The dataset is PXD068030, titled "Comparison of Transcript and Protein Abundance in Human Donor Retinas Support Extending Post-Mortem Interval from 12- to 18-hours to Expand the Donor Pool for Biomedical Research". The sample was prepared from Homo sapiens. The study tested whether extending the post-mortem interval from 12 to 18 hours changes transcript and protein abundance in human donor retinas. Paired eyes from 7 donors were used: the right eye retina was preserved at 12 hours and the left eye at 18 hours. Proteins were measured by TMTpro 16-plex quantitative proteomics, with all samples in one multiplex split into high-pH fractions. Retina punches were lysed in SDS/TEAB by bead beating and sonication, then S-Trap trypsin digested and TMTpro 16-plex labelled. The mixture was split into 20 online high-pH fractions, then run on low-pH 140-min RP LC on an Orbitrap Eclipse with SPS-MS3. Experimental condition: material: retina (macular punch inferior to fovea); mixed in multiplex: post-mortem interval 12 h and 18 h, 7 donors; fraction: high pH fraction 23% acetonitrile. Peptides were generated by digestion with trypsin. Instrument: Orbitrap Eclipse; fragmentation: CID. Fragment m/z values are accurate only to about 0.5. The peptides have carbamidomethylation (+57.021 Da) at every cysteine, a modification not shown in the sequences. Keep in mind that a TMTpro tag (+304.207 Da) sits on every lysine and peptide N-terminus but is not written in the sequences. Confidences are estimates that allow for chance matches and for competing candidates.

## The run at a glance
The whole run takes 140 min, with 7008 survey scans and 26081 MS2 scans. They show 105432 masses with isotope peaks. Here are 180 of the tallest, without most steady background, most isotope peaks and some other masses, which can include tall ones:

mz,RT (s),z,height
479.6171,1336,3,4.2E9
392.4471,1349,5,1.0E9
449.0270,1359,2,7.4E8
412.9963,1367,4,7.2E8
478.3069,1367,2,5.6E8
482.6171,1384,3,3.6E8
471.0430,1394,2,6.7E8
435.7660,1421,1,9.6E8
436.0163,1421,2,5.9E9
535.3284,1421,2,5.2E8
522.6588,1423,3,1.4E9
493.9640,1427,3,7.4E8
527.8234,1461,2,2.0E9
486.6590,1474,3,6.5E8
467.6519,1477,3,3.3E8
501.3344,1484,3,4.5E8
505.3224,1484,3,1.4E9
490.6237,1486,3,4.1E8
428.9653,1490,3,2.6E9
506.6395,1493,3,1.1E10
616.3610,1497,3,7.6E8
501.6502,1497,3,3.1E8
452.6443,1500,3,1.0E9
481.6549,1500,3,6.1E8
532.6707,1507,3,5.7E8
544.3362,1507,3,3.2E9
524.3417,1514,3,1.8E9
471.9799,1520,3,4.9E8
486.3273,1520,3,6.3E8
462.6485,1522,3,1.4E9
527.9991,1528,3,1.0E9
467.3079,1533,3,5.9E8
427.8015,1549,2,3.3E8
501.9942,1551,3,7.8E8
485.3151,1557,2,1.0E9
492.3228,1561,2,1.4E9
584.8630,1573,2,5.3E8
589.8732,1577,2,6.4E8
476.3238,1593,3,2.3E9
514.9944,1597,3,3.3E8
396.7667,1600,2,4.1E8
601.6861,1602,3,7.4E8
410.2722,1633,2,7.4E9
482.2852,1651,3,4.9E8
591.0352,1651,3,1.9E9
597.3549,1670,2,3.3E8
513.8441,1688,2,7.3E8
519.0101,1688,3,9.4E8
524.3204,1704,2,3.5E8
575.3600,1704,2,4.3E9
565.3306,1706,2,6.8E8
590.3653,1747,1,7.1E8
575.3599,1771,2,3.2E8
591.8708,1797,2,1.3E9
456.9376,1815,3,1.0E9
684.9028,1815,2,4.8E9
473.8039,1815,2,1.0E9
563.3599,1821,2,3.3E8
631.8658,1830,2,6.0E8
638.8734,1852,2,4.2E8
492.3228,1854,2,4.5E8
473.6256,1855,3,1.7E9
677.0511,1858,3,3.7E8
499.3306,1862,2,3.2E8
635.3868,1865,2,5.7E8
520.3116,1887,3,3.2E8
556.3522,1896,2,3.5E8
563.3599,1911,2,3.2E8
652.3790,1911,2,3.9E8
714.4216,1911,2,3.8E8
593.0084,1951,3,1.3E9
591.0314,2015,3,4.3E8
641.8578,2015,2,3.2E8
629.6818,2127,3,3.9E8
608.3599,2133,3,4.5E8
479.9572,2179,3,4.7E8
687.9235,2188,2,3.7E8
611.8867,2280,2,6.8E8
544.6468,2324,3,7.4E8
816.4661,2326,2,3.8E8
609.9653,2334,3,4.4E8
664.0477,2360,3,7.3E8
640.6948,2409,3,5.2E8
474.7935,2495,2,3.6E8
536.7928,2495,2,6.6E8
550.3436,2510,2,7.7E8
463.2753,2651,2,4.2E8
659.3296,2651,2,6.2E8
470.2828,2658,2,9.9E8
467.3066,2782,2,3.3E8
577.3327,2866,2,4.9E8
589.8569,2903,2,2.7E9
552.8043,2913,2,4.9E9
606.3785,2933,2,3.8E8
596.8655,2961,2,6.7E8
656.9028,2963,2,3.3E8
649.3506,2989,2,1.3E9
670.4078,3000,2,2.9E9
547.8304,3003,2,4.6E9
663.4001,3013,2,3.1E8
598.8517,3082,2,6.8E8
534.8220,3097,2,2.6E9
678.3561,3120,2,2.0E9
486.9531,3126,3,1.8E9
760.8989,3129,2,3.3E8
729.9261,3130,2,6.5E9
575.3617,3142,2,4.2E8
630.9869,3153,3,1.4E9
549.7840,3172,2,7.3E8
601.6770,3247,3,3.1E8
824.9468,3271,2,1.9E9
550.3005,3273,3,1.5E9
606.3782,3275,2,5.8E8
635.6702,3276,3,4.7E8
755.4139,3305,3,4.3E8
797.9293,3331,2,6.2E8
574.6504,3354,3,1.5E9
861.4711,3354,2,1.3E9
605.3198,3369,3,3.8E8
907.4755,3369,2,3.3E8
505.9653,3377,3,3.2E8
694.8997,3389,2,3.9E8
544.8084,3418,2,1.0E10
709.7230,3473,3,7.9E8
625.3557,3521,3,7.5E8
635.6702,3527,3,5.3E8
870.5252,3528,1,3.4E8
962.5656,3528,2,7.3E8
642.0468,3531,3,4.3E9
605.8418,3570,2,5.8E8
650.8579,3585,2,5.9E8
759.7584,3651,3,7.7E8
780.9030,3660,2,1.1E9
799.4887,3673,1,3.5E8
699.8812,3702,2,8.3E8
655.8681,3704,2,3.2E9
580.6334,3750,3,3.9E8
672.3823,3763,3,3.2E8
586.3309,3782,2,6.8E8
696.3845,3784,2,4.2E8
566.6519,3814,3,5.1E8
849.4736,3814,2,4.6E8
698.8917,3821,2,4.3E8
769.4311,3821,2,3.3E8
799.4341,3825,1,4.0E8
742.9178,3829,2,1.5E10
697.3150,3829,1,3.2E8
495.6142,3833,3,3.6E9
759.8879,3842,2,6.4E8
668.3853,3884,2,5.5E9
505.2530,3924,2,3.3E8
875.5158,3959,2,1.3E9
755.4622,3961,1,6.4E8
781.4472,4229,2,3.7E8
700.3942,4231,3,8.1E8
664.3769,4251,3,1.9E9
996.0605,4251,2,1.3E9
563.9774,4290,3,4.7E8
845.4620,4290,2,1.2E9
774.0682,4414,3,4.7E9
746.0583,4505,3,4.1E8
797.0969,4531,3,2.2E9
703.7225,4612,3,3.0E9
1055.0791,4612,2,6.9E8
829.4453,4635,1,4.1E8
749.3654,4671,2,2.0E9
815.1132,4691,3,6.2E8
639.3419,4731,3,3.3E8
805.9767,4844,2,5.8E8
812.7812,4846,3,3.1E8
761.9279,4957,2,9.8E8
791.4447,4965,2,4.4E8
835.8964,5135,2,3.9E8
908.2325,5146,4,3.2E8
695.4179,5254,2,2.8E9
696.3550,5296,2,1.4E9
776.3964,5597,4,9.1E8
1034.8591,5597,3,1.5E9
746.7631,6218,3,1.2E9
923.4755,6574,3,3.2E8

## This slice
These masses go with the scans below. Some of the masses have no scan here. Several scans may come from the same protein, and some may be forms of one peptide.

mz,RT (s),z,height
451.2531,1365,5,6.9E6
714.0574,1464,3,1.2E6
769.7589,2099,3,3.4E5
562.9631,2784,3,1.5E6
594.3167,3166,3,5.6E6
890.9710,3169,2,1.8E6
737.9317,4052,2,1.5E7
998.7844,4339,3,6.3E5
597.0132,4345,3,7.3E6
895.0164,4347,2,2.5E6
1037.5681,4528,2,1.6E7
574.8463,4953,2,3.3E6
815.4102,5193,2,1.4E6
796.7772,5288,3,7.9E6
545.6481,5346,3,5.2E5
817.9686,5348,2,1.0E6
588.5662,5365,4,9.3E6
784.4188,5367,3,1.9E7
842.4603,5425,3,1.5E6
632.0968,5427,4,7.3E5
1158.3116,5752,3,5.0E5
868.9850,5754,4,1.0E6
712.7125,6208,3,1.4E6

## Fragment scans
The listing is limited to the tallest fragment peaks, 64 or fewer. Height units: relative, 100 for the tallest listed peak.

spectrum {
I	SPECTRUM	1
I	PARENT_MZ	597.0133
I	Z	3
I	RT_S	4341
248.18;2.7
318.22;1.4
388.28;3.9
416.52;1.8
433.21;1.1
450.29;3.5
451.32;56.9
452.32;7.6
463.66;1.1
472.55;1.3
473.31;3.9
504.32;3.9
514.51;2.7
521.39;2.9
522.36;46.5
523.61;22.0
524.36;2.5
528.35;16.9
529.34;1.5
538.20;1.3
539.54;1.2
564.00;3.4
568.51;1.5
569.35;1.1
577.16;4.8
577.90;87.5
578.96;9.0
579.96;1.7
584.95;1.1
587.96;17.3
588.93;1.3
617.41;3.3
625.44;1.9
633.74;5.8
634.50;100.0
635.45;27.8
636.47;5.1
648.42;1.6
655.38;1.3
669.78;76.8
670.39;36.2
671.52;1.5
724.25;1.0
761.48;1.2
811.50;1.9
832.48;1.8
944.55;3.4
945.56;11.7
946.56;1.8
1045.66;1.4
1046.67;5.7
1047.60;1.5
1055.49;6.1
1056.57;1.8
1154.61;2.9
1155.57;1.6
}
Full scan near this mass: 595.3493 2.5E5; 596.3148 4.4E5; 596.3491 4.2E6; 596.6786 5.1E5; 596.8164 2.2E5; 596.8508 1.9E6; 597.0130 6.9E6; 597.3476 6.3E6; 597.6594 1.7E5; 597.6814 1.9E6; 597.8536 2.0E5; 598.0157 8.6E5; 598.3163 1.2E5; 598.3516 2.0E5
Fragment ions: {"451.32": "y1 +K", "522.36": "y2 +A", "1055.49": "b6", "528.35": "b6²⁺", "1154.61": "b7 +V", "577.90": "b7²⁺", "634.50": "b8²⁺ +L", "669.78": "b9²⁺ +A", "504.32": "y2-H2O", "617.41": "y3-H2O", "452.32": "y1 isotope", "1056.57": "b6 isotope", "1155.57": "b7 isotope"}
Matches: {"ETLYDEVLAK": 0.99}
From: Kinectin (KTN1, Q86UP2)

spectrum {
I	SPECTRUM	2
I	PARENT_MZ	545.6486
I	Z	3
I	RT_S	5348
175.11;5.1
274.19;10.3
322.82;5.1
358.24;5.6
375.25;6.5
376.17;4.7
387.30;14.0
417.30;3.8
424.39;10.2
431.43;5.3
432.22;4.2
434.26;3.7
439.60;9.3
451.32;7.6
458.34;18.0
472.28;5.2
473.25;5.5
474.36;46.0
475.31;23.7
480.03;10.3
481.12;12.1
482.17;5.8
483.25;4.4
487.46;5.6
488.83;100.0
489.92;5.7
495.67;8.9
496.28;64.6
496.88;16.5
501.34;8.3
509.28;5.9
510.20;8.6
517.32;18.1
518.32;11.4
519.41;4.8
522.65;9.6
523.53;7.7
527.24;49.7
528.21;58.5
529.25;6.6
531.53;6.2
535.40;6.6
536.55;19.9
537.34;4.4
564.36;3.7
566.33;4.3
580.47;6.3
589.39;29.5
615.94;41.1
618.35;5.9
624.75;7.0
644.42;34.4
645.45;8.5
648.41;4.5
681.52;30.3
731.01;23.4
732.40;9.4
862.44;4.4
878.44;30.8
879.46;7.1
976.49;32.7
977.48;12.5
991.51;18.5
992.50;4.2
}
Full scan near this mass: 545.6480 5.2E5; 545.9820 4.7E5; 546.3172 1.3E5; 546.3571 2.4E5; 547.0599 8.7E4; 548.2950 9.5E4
Fragment ions: {"175.11": "y1 +R", "274.19": "y2 +V", "387.30": "y3 +L", "458.34": "y4 +A", "644.42": "y6 +VS", "322.82": "y6²⁺", "648.41": "b3 +TIE", "878.44": "b5 +DD", "991.51": "b6 +L", "496.28": "b6²⁺", "589.39": "b8²⁺ +VS", "681.52": "b10²⁺ +AL", "731.01": "b11²⁺ +V", "501.34": "b2-H2O", "645.45": "y6 isotope", "879.46": "b5 isotope", "992.50": "b6 isotope"}
Matches: {"TIEDDLVSALVR": 0.99}
From: Pseudouridylate synthase 1 homolog (PUS1, Q9Y606)

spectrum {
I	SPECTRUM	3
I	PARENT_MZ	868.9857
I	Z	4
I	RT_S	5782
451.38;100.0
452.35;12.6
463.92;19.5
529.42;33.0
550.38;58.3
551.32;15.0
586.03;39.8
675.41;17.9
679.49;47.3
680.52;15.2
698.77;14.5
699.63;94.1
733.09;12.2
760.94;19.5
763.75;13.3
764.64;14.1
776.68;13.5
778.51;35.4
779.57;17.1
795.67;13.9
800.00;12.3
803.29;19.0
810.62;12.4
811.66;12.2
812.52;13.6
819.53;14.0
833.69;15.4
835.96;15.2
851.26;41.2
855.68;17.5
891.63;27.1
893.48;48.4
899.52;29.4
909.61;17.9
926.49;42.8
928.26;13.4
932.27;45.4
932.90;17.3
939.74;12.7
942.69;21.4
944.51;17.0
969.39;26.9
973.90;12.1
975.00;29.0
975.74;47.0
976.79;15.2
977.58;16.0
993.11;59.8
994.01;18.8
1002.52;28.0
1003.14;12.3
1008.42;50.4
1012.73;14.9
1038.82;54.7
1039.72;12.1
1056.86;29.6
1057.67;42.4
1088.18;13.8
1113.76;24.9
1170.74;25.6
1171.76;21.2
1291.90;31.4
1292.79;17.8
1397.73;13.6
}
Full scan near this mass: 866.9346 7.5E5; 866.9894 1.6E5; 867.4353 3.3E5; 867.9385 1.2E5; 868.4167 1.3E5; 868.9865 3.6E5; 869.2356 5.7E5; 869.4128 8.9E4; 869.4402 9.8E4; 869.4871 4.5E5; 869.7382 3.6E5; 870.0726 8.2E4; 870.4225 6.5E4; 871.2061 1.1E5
Fragment ions: {"451.38": "y1 +K", "550.38": "y2 +V", "679.49": "y3 +E", "778.51": "y4 +V", "891.63": "y5 +I", "795.67": "y12²⁺", "1038.82": "y16²⁺", "1088.18": "y17²⁺ +V", "675.41": "b3 +QNQ", "944.51": "b6 +PTA", "1057.67": "b7 +I", "1170.74": "b8 +I", "586.03": "b8²⁺", "699.63": "b10²⁺ +QV", "942.69": "b14²⁺", "993.11": "b15²⁺ +T", "1113.76": "b18²⁺ +GAI", "1291.90": "b21²⁺ +ENI", "1012.73": "b16-H2O²⁺", "529.42": "b2-H2O or b7²⁺", "1397.73": "b23²⁺ or b10", "452.35": "y1 isotope", "551.32": "y2 isotope", "680.52": "y3 isotope", "779.57": "y4 isotope", "1171.76": "b8 isotope"}
Matches: {"QNQPTAIIQVEDQNTGAIENIIVEVK": 0.99}
From: Transcriptional repressor CTCF (CTCF, P49711)

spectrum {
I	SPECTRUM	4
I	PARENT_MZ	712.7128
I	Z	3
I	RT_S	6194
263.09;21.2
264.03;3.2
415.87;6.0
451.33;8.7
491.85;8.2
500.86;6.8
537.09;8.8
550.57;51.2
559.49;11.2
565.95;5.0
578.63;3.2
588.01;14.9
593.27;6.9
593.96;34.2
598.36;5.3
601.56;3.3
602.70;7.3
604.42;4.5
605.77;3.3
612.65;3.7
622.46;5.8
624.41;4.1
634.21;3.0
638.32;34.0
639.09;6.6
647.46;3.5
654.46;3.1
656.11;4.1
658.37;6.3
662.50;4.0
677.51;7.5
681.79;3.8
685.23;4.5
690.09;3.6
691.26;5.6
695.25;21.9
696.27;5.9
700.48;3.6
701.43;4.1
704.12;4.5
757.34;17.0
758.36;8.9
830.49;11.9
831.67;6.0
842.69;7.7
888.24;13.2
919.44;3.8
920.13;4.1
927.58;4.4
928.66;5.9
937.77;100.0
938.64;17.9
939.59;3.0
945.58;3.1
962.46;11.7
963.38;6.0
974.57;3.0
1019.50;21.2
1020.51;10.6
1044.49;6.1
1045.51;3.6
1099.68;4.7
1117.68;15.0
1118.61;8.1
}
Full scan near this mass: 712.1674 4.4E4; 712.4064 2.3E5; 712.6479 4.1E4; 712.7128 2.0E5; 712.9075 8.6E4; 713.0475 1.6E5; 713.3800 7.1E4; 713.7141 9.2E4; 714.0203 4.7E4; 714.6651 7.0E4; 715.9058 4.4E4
Fragment ions: {"263.09": "y2 +PF", "962.46": "y8", "1019.50": "y9 +G", "604.42": "b3 +AEV", "830.49": "b5 +LI", "1117.68": "b8 +STV", "559.49": "b8²⁺", "588.01": "b9²⁺ +G", "888.24": "b14²⁺", "937.77": "b15²⁺ +V", "1099.68": "b8-H2O", "550.57": "b8-H2O²⁺", "831.67": "b5 isotope", "963.38": "y8 isotope", "1020.51": "y9 isotope"}
Matches: {"AEVLISTVGPEDCVVPF": 0.90}
From: Methionine--tRNA ligase, cytoplasmic (MARS1, P56192)

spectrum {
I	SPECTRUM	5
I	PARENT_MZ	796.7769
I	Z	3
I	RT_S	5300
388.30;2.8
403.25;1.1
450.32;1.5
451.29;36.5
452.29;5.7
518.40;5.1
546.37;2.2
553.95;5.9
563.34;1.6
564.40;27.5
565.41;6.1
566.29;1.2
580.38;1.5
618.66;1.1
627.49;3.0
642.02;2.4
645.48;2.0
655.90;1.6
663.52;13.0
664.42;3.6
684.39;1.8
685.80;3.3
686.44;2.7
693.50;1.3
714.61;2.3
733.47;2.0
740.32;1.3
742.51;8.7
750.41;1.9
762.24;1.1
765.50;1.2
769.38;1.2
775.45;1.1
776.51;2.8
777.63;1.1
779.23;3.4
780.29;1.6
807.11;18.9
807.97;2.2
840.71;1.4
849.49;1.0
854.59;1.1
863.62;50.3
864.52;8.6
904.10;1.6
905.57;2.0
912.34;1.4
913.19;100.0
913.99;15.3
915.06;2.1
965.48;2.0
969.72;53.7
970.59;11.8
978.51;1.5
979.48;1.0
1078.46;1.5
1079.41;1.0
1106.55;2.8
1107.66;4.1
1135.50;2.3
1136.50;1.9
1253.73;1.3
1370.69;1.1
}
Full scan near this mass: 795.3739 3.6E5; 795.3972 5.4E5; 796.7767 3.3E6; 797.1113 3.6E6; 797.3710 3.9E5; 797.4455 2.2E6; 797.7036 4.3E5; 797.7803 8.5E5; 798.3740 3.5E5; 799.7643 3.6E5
Fragment ions: {"451.29": "y1 +K", "564.40": "y2 +L", "663.52": "y3 +V", "905.57": "y5 +EI", "685.80": "b10²⁺", "742.51": "b11²⁺ +L", "807.11": "b12²⁺ +E", "863.62": "b13²⁺ +I", "913.19": "b14²⁺ +V", "969.72": "b15²⁺ +L", "546.37": "y2-H2O", "645.48": "y3-H2O", "452.29": "y1 isotope", "565.41": "y2 isotope", "664.42": "y3 isotope"}
Matches: {"EASSASQFEELEIVLK": 0.99}
From: Kinectin (KTN1, Q86UP2)

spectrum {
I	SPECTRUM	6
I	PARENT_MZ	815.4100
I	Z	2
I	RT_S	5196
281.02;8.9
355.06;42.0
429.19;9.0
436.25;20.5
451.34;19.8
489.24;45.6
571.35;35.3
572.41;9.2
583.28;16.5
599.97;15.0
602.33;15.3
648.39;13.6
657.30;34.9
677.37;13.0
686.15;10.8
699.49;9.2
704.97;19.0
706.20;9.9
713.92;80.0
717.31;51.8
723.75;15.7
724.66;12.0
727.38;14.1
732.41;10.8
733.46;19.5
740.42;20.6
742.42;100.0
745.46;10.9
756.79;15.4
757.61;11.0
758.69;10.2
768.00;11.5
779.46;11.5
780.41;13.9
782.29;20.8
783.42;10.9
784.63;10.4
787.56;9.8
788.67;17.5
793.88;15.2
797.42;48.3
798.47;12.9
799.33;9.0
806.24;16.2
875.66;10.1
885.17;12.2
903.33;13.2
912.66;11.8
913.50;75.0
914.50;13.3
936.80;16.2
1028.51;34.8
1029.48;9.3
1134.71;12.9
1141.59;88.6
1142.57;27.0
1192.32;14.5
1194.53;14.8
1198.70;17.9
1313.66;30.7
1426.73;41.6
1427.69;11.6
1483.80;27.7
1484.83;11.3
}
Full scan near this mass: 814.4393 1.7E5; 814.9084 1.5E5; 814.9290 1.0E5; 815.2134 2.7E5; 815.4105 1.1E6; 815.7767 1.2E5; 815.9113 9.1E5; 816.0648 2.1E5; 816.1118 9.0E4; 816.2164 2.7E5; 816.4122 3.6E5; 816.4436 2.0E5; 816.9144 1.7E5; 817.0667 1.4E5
Fragment ions: {"489.24": "y5", "602.33": "y6 +L", "717.31": "y7 +D", "903.33": "y9 +SV", "1194.53": "y12 +FGS", "436.25": "b1 +M", "583.28": "b2 +F", "727.38": "b4 +GS", "913.50": "b6 +SV", "1028.51": "b7 +D", "1141.59": "b8 +L", "1198.70": "b9 +G", "1313.66": "b10 +N(deam)", "1426.73": "b11 +L", "1483.80": "b12 +G", "914.50": "b6 isotope", "1142.57": "b8 isotope", "1427.69": "b11 isotope", "1484.83": "b12 isotope"}
Matches: {"MFGSSVDLGN(deam)LGQ": 0.99}
From: cAMP-dependent protein kinase type II-alpha regulatory subunit (PRKAR2A, P13861)

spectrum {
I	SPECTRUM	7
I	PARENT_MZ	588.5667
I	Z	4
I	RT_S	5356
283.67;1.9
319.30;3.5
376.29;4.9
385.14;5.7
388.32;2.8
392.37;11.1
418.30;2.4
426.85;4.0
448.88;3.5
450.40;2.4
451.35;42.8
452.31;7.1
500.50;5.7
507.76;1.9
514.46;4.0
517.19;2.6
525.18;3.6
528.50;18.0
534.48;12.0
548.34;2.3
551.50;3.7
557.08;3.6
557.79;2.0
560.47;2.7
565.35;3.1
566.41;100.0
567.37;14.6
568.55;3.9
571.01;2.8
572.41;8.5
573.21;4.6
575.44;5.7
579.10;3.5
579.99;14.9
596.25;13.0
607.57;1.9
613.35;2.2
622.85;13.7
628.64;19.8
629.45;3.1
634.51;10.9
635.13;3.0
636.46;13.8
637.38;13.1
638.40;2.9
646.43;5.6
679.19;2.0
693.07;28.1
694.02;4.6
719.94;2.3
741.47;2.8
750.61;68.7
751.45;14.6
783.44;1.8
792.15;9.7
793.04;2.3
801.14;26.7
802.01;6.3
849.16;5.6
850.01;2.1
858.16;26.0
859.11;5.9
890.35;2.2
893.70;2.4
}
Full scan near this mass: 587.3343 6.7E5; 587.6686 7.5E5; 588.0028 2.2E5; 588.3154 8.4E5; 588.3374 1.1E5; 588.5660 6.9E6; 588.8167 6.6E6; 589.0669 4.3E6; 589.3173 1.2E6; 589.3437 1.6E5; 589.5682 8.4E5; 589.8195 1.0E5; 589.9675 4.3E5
Fragment ions: {"451.35": "y1 +K", "566.41": "y2 +D", "646.43": "b3 +VIE", "783.44": "b4 +H", "392.37": "b4²⁺", "636.46": "b8²⁺", "693.07": "b9²⁺ +L", "750.61": "b10²⁺ +D", "801.14": "b11²⁺ +T", "858.16": "b12²⁺ +N", "548.34": "y2-H2O", "792.15": "b11-H2O²⁺", "452.31": "y1 isotope", "567.37": "y2 isotope"}
Matches: {"VIEHIMEDLDTNADK": 0.99}
From: Protein S100-A9 (S100A9, P06702)

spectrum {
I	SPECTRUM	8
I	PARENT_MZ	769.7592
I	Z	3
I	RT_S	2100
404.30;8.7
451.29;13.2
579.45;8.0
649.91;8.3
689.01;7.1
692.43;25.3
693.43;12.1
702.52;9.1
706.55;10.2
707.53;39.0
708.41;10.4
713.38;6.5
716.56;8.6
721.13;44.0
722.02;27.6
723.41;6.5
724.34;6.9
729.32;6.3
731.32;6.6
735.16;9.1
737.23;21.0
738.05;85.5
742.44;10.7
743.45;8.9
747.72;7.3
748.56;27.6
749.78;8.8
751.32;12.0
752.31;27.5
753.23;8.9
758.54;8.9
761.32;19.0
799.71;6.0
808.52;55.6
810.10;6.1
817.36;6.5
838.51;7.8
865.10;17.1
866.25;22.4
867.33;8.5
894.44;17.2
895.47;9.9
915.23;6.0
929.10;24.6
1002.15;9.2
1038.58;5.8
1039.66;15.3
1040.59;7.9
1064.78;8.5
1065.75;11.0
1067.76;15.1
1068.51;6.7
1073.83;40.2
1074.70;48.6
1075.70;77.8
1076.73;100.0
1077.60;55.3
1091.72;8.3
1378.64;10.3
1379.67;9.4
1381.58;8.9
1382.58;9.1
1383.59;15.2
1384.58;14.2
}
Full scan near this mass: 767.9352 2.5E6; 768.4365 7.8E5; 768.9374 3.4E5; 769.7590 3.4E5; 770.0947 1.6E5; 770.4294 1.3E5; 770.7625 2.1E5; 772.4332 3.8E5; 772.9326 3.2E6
Fragment ions: {"451.29": "y1 +K", "579.45": "y2 +Q", "692.43": "y3 +L", "404.30": "y4²⁺ +D", "894.44": "y5 +S", "721.13": "y7²⁺ +KD", "915.23": "y11²⁺", "751.32": "b5", "866.25": "b6 +D", "649.91": "b7²⁺ +K", "707.53": "b8²⁺ +D", "808.52": "b10²⁺ +SD", "865.10": "b11²⁺ +L", "929.10": "b12²⁺ +Q", "723.41": "a5", "693.43": "y3 isotope", "867.33": "b6 isotope", "895.47": "y5 isotope"}
Matches: {"SSNASDKDSDLQK": 0.99}
From: A-kinase anchor protein 11 (AKAP11, Q9UKA4)

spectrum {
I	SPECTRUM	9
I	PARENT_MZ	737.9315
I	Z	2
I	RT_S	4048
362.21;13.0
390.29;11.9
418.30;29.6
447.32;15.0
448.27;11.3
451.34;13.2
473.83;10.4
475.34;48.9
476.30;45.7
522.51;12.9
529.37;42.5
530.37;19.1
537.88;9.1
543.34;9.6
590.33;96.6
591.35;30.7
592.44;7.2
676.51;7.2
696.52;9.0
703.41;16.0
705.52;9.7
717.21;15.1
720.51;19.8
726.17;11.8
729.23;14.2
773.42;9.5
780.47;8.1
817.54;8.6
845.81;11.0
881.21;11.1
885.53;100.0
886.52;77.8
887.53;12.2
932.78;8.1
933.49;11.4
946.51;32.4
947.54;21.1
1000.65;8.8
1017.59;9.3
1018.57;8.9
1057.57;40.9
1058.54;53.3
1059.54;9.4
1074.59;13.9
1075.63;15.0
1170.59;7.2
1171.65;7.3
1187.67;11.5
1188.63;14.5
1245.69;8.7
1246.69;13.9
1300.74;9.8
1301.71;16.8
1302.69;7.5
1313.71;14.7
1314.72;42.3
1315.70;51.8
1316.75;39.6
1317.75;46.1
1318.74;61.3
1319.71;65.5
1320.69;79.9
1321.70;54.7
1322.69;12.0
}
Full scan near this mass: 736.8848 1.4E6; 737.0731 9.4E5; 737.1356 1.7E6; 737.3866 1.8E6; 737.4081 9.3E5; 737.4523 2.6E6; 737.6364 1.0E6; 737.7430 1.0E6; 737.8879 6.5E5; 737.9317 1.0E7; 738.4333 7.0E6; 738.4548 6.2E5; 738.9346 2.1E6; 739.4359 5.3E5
Fragment ions: {"529.37": "y5", "885.53": "y8 +LNE", "1057.57": "y10 +GD", "418.30": "b1 +L", "475.34": "b2 +G", "590.33": "b3 +D", "703.41": "b4 +L", "817.54": "b5 +N", "946.51": "b6 +E", "1017.59": "b7 +A", "1074.59": "b8 +G", "1187.67": "b9 +I", "1300.74": "b10 +L", "1170.59": "b9-NH3", "390.29": "a1", "447.32": "a2", "530.37": "y5 isotope", "591.35": "b3 isotope", "947.54": "b6 isotope"}
Matches: {"LGDLNEAGILR": 0.99}
From: Unconventional myosin-VIIa (MYO7A, Q13402)

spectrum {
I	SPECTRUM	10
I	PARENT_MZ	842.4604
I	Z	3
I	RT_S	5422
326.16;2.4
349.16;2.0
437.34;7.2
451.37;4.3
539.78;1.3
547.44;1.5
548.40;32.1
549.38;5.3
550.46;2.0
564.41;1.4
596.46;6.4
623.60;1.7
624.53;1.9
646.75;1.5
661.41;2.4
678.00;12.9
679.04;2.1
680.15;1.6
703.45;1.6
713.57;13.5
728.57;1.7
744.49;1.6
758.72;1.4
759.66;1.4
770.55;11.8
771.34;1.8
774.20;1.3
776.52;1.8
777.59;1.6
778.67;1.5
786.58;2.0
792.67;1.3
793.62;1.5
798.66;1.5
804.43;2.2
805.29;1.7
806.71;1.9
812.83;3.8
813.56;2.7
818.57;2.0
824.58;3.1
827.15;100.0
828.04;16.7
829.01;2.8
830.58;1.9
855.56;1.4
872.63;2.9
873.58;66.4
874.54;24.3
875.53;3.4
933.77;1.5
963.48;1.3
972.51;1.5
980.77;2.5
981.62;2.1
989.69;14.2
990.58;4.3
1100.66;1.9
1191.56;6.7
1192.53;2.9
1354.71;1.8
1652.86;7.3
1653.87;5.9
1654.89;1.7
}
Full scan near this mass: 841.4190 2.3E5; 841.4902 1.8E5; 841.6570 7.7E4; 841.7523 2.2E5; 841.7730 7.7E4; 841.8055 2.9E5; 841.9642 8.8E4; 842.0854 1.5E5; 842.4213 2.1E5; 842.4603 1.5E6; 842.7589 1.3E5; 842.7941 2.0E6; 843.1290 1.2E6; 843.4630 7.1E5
Fragment ions: {"451.37": "y1 +K", "548.40": "y2 +P", "661.41": "y3 +L", "873.58": "y5 +PD", "437.34": "y5²⁺", "1191.56": "b8", "596.46": "b8²⁺", "1354.71": "b9 +Y", "678.00": "b9²⁺", "713.57": "b10²⁺ +A", "770.55": "b11²⁺ +N", "1652.86": "b12 +I", "827.15": "b12²⁺", "989.69": "b15²⁺ +PDL", "549.38": "y2 isotope", "874.54": "y5 isotope", "1192.53": "b8 isotope", "1653.87": "b12 isotope"}
Matches: {"AEESIEDIYANIPDLPK": 0.99}
From: Palmdelphin (PALMD, Q9NP74)

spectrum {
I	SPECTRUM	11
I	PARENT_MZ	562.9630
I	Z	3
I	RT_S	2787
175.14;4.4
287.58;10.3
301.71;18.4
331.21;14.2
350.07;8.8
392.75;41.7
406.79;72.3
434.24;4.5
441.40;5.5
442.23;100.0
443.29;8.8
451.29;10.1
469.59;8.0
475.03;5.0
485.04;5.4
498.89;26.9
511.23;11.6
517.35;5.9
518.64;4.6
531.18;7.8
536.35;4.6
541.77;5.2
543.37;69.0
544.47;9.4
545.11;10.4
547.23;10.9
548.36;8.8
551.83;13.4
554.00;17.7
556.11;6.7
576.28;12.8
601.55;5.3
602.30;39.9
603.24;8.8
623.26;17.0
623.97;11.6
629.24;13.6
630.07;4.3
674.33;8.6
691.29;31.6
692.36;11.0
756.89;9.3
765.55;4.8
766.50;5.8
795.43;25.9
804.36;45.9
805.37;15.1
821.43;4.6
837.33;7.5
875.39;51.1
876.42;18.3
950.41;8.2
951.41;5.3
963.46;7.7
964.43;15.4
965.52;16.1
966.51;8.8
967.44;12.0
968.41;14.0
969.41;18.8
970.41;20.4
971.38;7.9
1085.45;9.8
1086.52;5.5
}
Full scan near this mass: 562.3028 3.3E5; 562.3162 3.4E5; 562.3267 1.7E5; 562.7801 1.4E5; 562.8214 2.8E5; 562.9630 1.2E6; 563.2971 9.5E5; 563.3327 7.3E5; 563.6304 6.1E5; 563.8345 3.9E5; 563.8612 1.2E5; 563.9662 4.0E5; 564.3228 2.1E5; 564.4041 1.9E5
Fragment ions: {"175.14": "y1 +R", "576.28": "y4 +CLQ", "691.29": "y5 +D", "804.36": "y6 +I", "875.39": "y7 +A", "1085.45": "y9 +PL", "543.37": "y9²⁺", "623.26": "y10²⁺ +C", "602.30": "b2 +HC", "301.71": "b2²⁺", "350.07": "b3²⁺ +P", "406.79": "b4²⁺ +L", "498.89": "b6²⁺ +AI", "756.89": "b10²⁺", "547.23": "b7-H2O²⁺", "442.23": "b1 or b5²⁺", "603.24": "b2 isotope", "692.36": "y5 isotope", "805.37": "y6 isotope", "876.42": "y7 isotope", "1086.52": "y9 isotope"}
Matches: {"HCPLAIDCLQR": 0.99}
From: Unconventional myosin-VIIa (MYO7A, Q13402)

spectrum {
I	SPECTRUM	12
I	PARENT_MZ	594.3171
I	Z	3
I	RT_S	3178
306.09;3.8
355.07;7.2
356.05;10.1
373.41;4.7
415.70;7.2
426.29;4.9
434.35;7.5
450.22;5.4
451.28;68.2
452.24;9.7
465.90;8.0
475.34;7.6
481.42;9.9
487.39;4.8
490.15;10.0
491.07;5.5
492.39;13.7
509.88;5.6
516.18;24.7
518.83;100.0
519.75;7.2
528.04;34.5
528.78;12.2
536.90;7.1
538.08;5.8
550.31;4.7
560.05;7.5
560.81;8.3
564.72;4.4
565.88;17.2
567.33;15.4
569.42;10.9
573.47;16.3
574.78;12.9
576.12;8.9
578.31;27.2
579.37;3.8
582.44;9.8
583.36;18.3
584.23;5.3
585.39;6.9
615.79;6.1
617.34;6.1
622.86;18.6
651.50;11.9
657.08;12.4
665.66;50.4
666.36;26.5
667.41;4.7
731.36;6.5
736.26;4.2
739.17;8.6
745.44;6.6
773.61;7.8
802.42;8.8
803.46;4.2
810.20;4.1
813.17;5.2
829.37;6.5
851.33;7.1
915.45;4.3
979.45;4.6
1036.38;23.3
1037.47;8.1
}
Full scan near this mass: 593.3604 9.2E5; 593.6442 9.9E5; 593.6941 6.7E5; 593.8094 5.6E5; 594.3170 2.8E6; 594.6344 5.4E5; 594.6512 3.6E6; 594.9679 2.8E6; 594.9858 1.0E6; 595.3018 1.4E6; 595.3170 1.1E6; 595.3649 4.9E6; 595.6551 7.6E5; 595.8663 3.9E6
Fragment ions: {"451.28": "y1 +K", "745.44": "y3 +FF", "802.42": "y4 +G", "465.90": "y5²⁺ +Q", "736.26": "b4", "851.33": "b5 +D", "426.29": "b5²⁺", "979.45": "b6 +Q", "490.15": "b6²⁺", "1036.38": "b7 +G", "518.83": "b7²⁺", "665.66": "b9²⁺ +FF", "617.34": "b3-H2O", "481.42": "b6-H2O²⁺", "583.36": "b8-H2O²⁺", "657.08": "b9-H2O²⁺", "452.24": "y1 isotope", "803.46": "y4 isotope", "1037.47": "b7 isotope"}
Matches: {"ESNTDQGFFK": 0.99}
From: Chromobox protein homolog 8 (CBX8, Q9HC52)

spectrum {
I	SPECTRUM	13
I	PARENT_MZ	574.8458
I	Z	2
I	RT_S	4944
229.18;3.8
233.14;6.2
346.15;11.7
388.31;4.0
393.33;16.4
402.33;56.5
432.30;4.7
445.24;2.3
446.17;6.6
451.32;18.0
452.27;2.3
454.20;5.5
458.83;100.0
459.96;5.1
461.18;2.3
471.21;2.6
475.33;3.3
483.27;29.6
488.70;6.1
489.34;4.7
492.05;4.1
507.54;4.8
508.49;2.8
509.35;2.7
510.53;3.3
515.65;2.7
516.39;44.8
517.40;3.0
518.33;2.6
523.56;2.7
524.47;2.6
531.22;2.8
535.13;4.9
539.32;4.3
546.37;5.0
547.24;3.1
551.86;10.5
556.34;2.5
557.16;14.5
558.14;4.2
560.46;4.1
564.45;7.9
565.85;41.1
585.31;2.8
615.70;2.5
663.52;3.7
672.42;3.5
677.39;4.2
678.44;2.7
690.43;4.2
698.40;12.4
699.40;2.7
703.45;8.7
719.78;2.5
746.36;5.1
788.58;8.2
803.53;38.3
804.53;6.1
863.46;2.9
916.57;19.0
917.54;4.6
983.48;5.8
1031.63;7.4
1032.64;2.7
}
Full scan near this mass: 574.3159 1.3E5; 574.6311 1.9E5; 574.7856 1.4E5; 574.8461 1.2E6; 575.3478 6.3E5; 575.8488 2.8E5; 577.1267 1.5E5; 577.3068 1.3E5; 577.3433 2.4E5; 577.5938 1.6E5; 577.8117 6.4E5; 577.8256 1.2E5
Fragment ions: {"233.14": "y2 +DV", "346.15": "y3 +I", "546.37": "y5 +SI", "489.34": "b2 +AL", "690.43": "b4 +NS", "803.53": "b5 +I", "916.57": "b6 +I", "1031.63": "b7 +D", "585.31": "b3-H2O", "672.42": "b4-H2O", "565.85": "p-H2O²⁺", "804.53": "b5 isotope", "917.54": "b6 isotope", "1032.64": "b7 isotope"}
Matches: {"ALNSIIDV": 0.99}
From: Protein S100-A8 (S100A8, P05109)

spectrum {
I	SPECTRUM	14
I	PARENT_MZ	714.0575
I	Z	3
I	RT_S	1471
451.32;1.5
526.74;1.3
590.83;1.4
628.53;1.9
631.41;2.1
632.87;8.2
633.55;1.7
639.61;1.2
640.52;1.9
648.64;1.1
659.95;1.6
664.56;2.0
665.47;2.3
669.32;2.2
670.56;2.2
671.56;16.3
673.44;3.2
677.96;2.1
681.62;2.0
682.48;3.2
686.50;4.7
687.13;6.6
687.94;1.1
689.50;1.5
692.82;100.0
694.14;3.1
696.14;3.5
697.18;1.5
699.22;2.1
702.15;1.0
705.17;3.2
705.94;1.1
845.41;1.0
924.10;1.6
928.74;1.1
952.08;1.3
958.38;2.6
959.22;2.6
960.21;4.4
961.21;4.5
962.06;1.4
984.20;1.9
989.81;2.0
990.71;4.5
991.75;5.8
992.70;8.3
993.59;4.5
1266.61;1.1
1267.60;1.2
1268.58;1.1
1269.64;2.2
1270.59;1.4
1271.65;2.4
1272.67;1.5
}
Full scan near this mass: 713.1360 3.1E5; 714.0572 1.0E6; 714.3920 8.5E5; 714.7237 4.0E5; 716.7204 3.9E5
Fragment ions: {"699.22": "y3 +TM(ox)K", "664.56": "b6²⁺"}
Matches: {"GKEEQM(ox)NTM(ox)K": 0.90}
From: Kinectin (KTN1, Q86UP2)

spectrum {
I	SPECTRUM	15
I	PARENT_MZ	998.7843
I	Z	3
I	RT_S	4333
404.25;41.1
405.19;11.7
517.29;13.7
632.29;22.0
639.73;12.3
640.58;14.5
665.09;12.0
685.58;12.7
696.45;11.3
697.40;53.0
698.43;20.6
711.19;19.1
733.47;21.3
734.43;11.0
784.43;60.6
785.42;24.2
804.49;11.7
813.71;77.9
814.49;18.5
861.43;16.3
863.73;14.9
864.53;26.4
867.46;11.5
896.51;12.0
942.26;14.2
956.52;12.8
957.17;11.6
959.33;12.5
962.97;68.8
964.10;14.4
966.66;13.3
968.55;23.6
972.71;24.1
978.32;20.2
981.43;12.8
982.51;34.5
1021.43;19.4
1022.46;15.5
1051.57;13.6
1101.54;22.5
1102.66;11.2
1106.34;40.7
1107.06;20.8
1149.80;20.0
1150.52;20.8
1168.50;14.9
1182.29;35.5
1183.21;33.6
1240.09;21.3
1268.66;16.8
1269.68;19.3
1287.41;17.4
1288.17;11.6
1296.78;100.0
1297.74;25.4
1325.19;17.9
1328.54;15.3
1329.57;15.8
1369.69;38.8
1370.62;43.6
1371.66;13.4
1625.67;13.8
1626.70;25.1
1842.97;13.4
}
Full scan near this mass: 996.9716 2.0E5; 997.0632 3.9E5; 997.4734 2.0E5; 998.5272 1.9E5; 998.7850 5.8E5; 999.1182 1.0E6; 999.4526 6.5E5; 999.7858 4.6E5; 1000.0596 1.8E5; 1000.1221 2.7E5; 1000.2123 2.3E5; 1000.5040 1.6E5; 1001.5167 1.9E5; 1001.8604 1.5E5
Fragment ions: {"404.25": "y4", "517.29": "y5 +I", "632.29": "y6 +D", "733.47": "y7 +T", "861.43": "y8 +Q", "1021.43": "y9 +C", "1168.50": "y10 +F", "1328.54": "y11 +C", "665.09": "y11²⁺", "1625.67": "y14 +PAE", "813.71": "y14²⁺", "972.71": "y17²⁺ +GCT", "1106.34": "y20²⁺ +PLG", "1149.80": "y21²⁺ +S", "697.40": "b4", "784.43": "b5 +S", "1051.57": "b8 +PLG", "1268.66": "b10 +GC", "1369.69": "b11 +T", "1182.29": "b19²⁺", "1150.52": "y10-H2O", "804.49": "y14-H2O²⁺", "405.19": "y4 isotope", "698.43": "b4 isotope", "734.43": "y7 isotope", "785.42": "b5 isotope", "1022.46": "y9 isotope", "1329.57": "y11 isotope"}
Matches: {"SSAFSPLGGCTPAECFCQTDIGGDR": 0.99}
From: A-kinase anchor protein 11 (AKAP11, Q9UKA4)

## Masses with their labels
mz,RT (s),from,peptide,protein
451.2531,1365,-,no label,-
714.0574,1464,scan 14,GKEEQM(ox)NTM(ox)K,KTN1
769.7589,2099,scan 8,SSNASDKDSDLQK,AKAP11
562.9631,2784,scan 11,HCPLAIDCLQR,MYO7A
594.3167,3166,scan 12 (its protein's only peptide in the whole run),ESNTDQGFFK,CBX8 (rests on one peptide)
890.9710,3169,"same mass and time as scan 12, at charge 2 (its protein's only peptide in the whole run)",ESNTDQGFFK,CBX8 (rests on one peptide)
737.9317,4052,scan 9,LGDLNEAGILR,MYO7A
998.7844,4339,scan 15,SSAFSPLGGCTPAECFCQTDIGGDR,AKAP11
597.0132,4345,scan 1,ETLYDEVLAK,KTN1
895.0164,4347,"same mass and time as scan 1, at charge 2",ETLYDEVLAK,KTN1
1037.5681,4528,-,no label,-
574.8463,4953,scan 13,ALNSIIDV,S100A8
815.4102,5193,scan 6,MFGSSVDLGN(deam)LGQ,PRKAR2A
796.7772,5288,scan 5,EASSASQFEELEIVLK,KTN1
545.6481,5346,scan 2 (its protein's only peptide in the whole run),TIEDDLVSALVR,PUS1 (rests on one peptide)
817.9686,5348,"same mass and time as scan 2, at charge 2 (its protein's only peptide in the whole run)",TIEDDLVSALVR,PUS1 (rests on one peptide)
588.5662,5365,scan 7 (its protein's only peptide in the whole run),VIEHIMEDLDTNADK,S100A9 (rests on one peptide)
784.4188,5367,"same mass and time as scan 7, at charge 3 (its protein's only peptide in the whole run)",VIEHIMEDLDTNADK,S100A9 (rests on one peptide)
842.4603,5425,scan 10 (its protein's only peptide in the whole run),AEESIEDIYANIPDLPK,PALMD (rests on one peptide)
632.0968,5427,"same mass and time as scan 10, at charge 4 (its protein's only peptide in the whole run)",AEESIEDIYANIPDLPK,PALMD (rests on one peptide)
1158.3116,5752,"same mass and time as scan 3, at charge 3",QNQPTAIIQVEDQNTGAIENIIVEVK,CTCF
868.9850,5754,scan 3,QNQPTAIIQVEDQNTGAIENIIVEVK,CTCF
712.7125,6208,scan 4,AEVLISTVGPEDCVVPF,MARS1

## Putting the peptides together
- Scans 1, 5 and 14: 3 peptides of Kinectin (KTN1, Q86UP2). These scans cover residues 31-40, 871-880 and 921-936 of its 1357 residues.
- Scans 8 and 15: 2 peptides of A-kinase anchor protein 11 (AKAP11, Q9UKA4). These scans cover residues 284-296 and 452-476 of its 1901 residues.
- Scans 9 and 11: 2 peptides of Unconventional myosin-VIIa (MYO7A, Q13402). These scans cover residues 73-83 and 1863-1873 of its 2215 residues.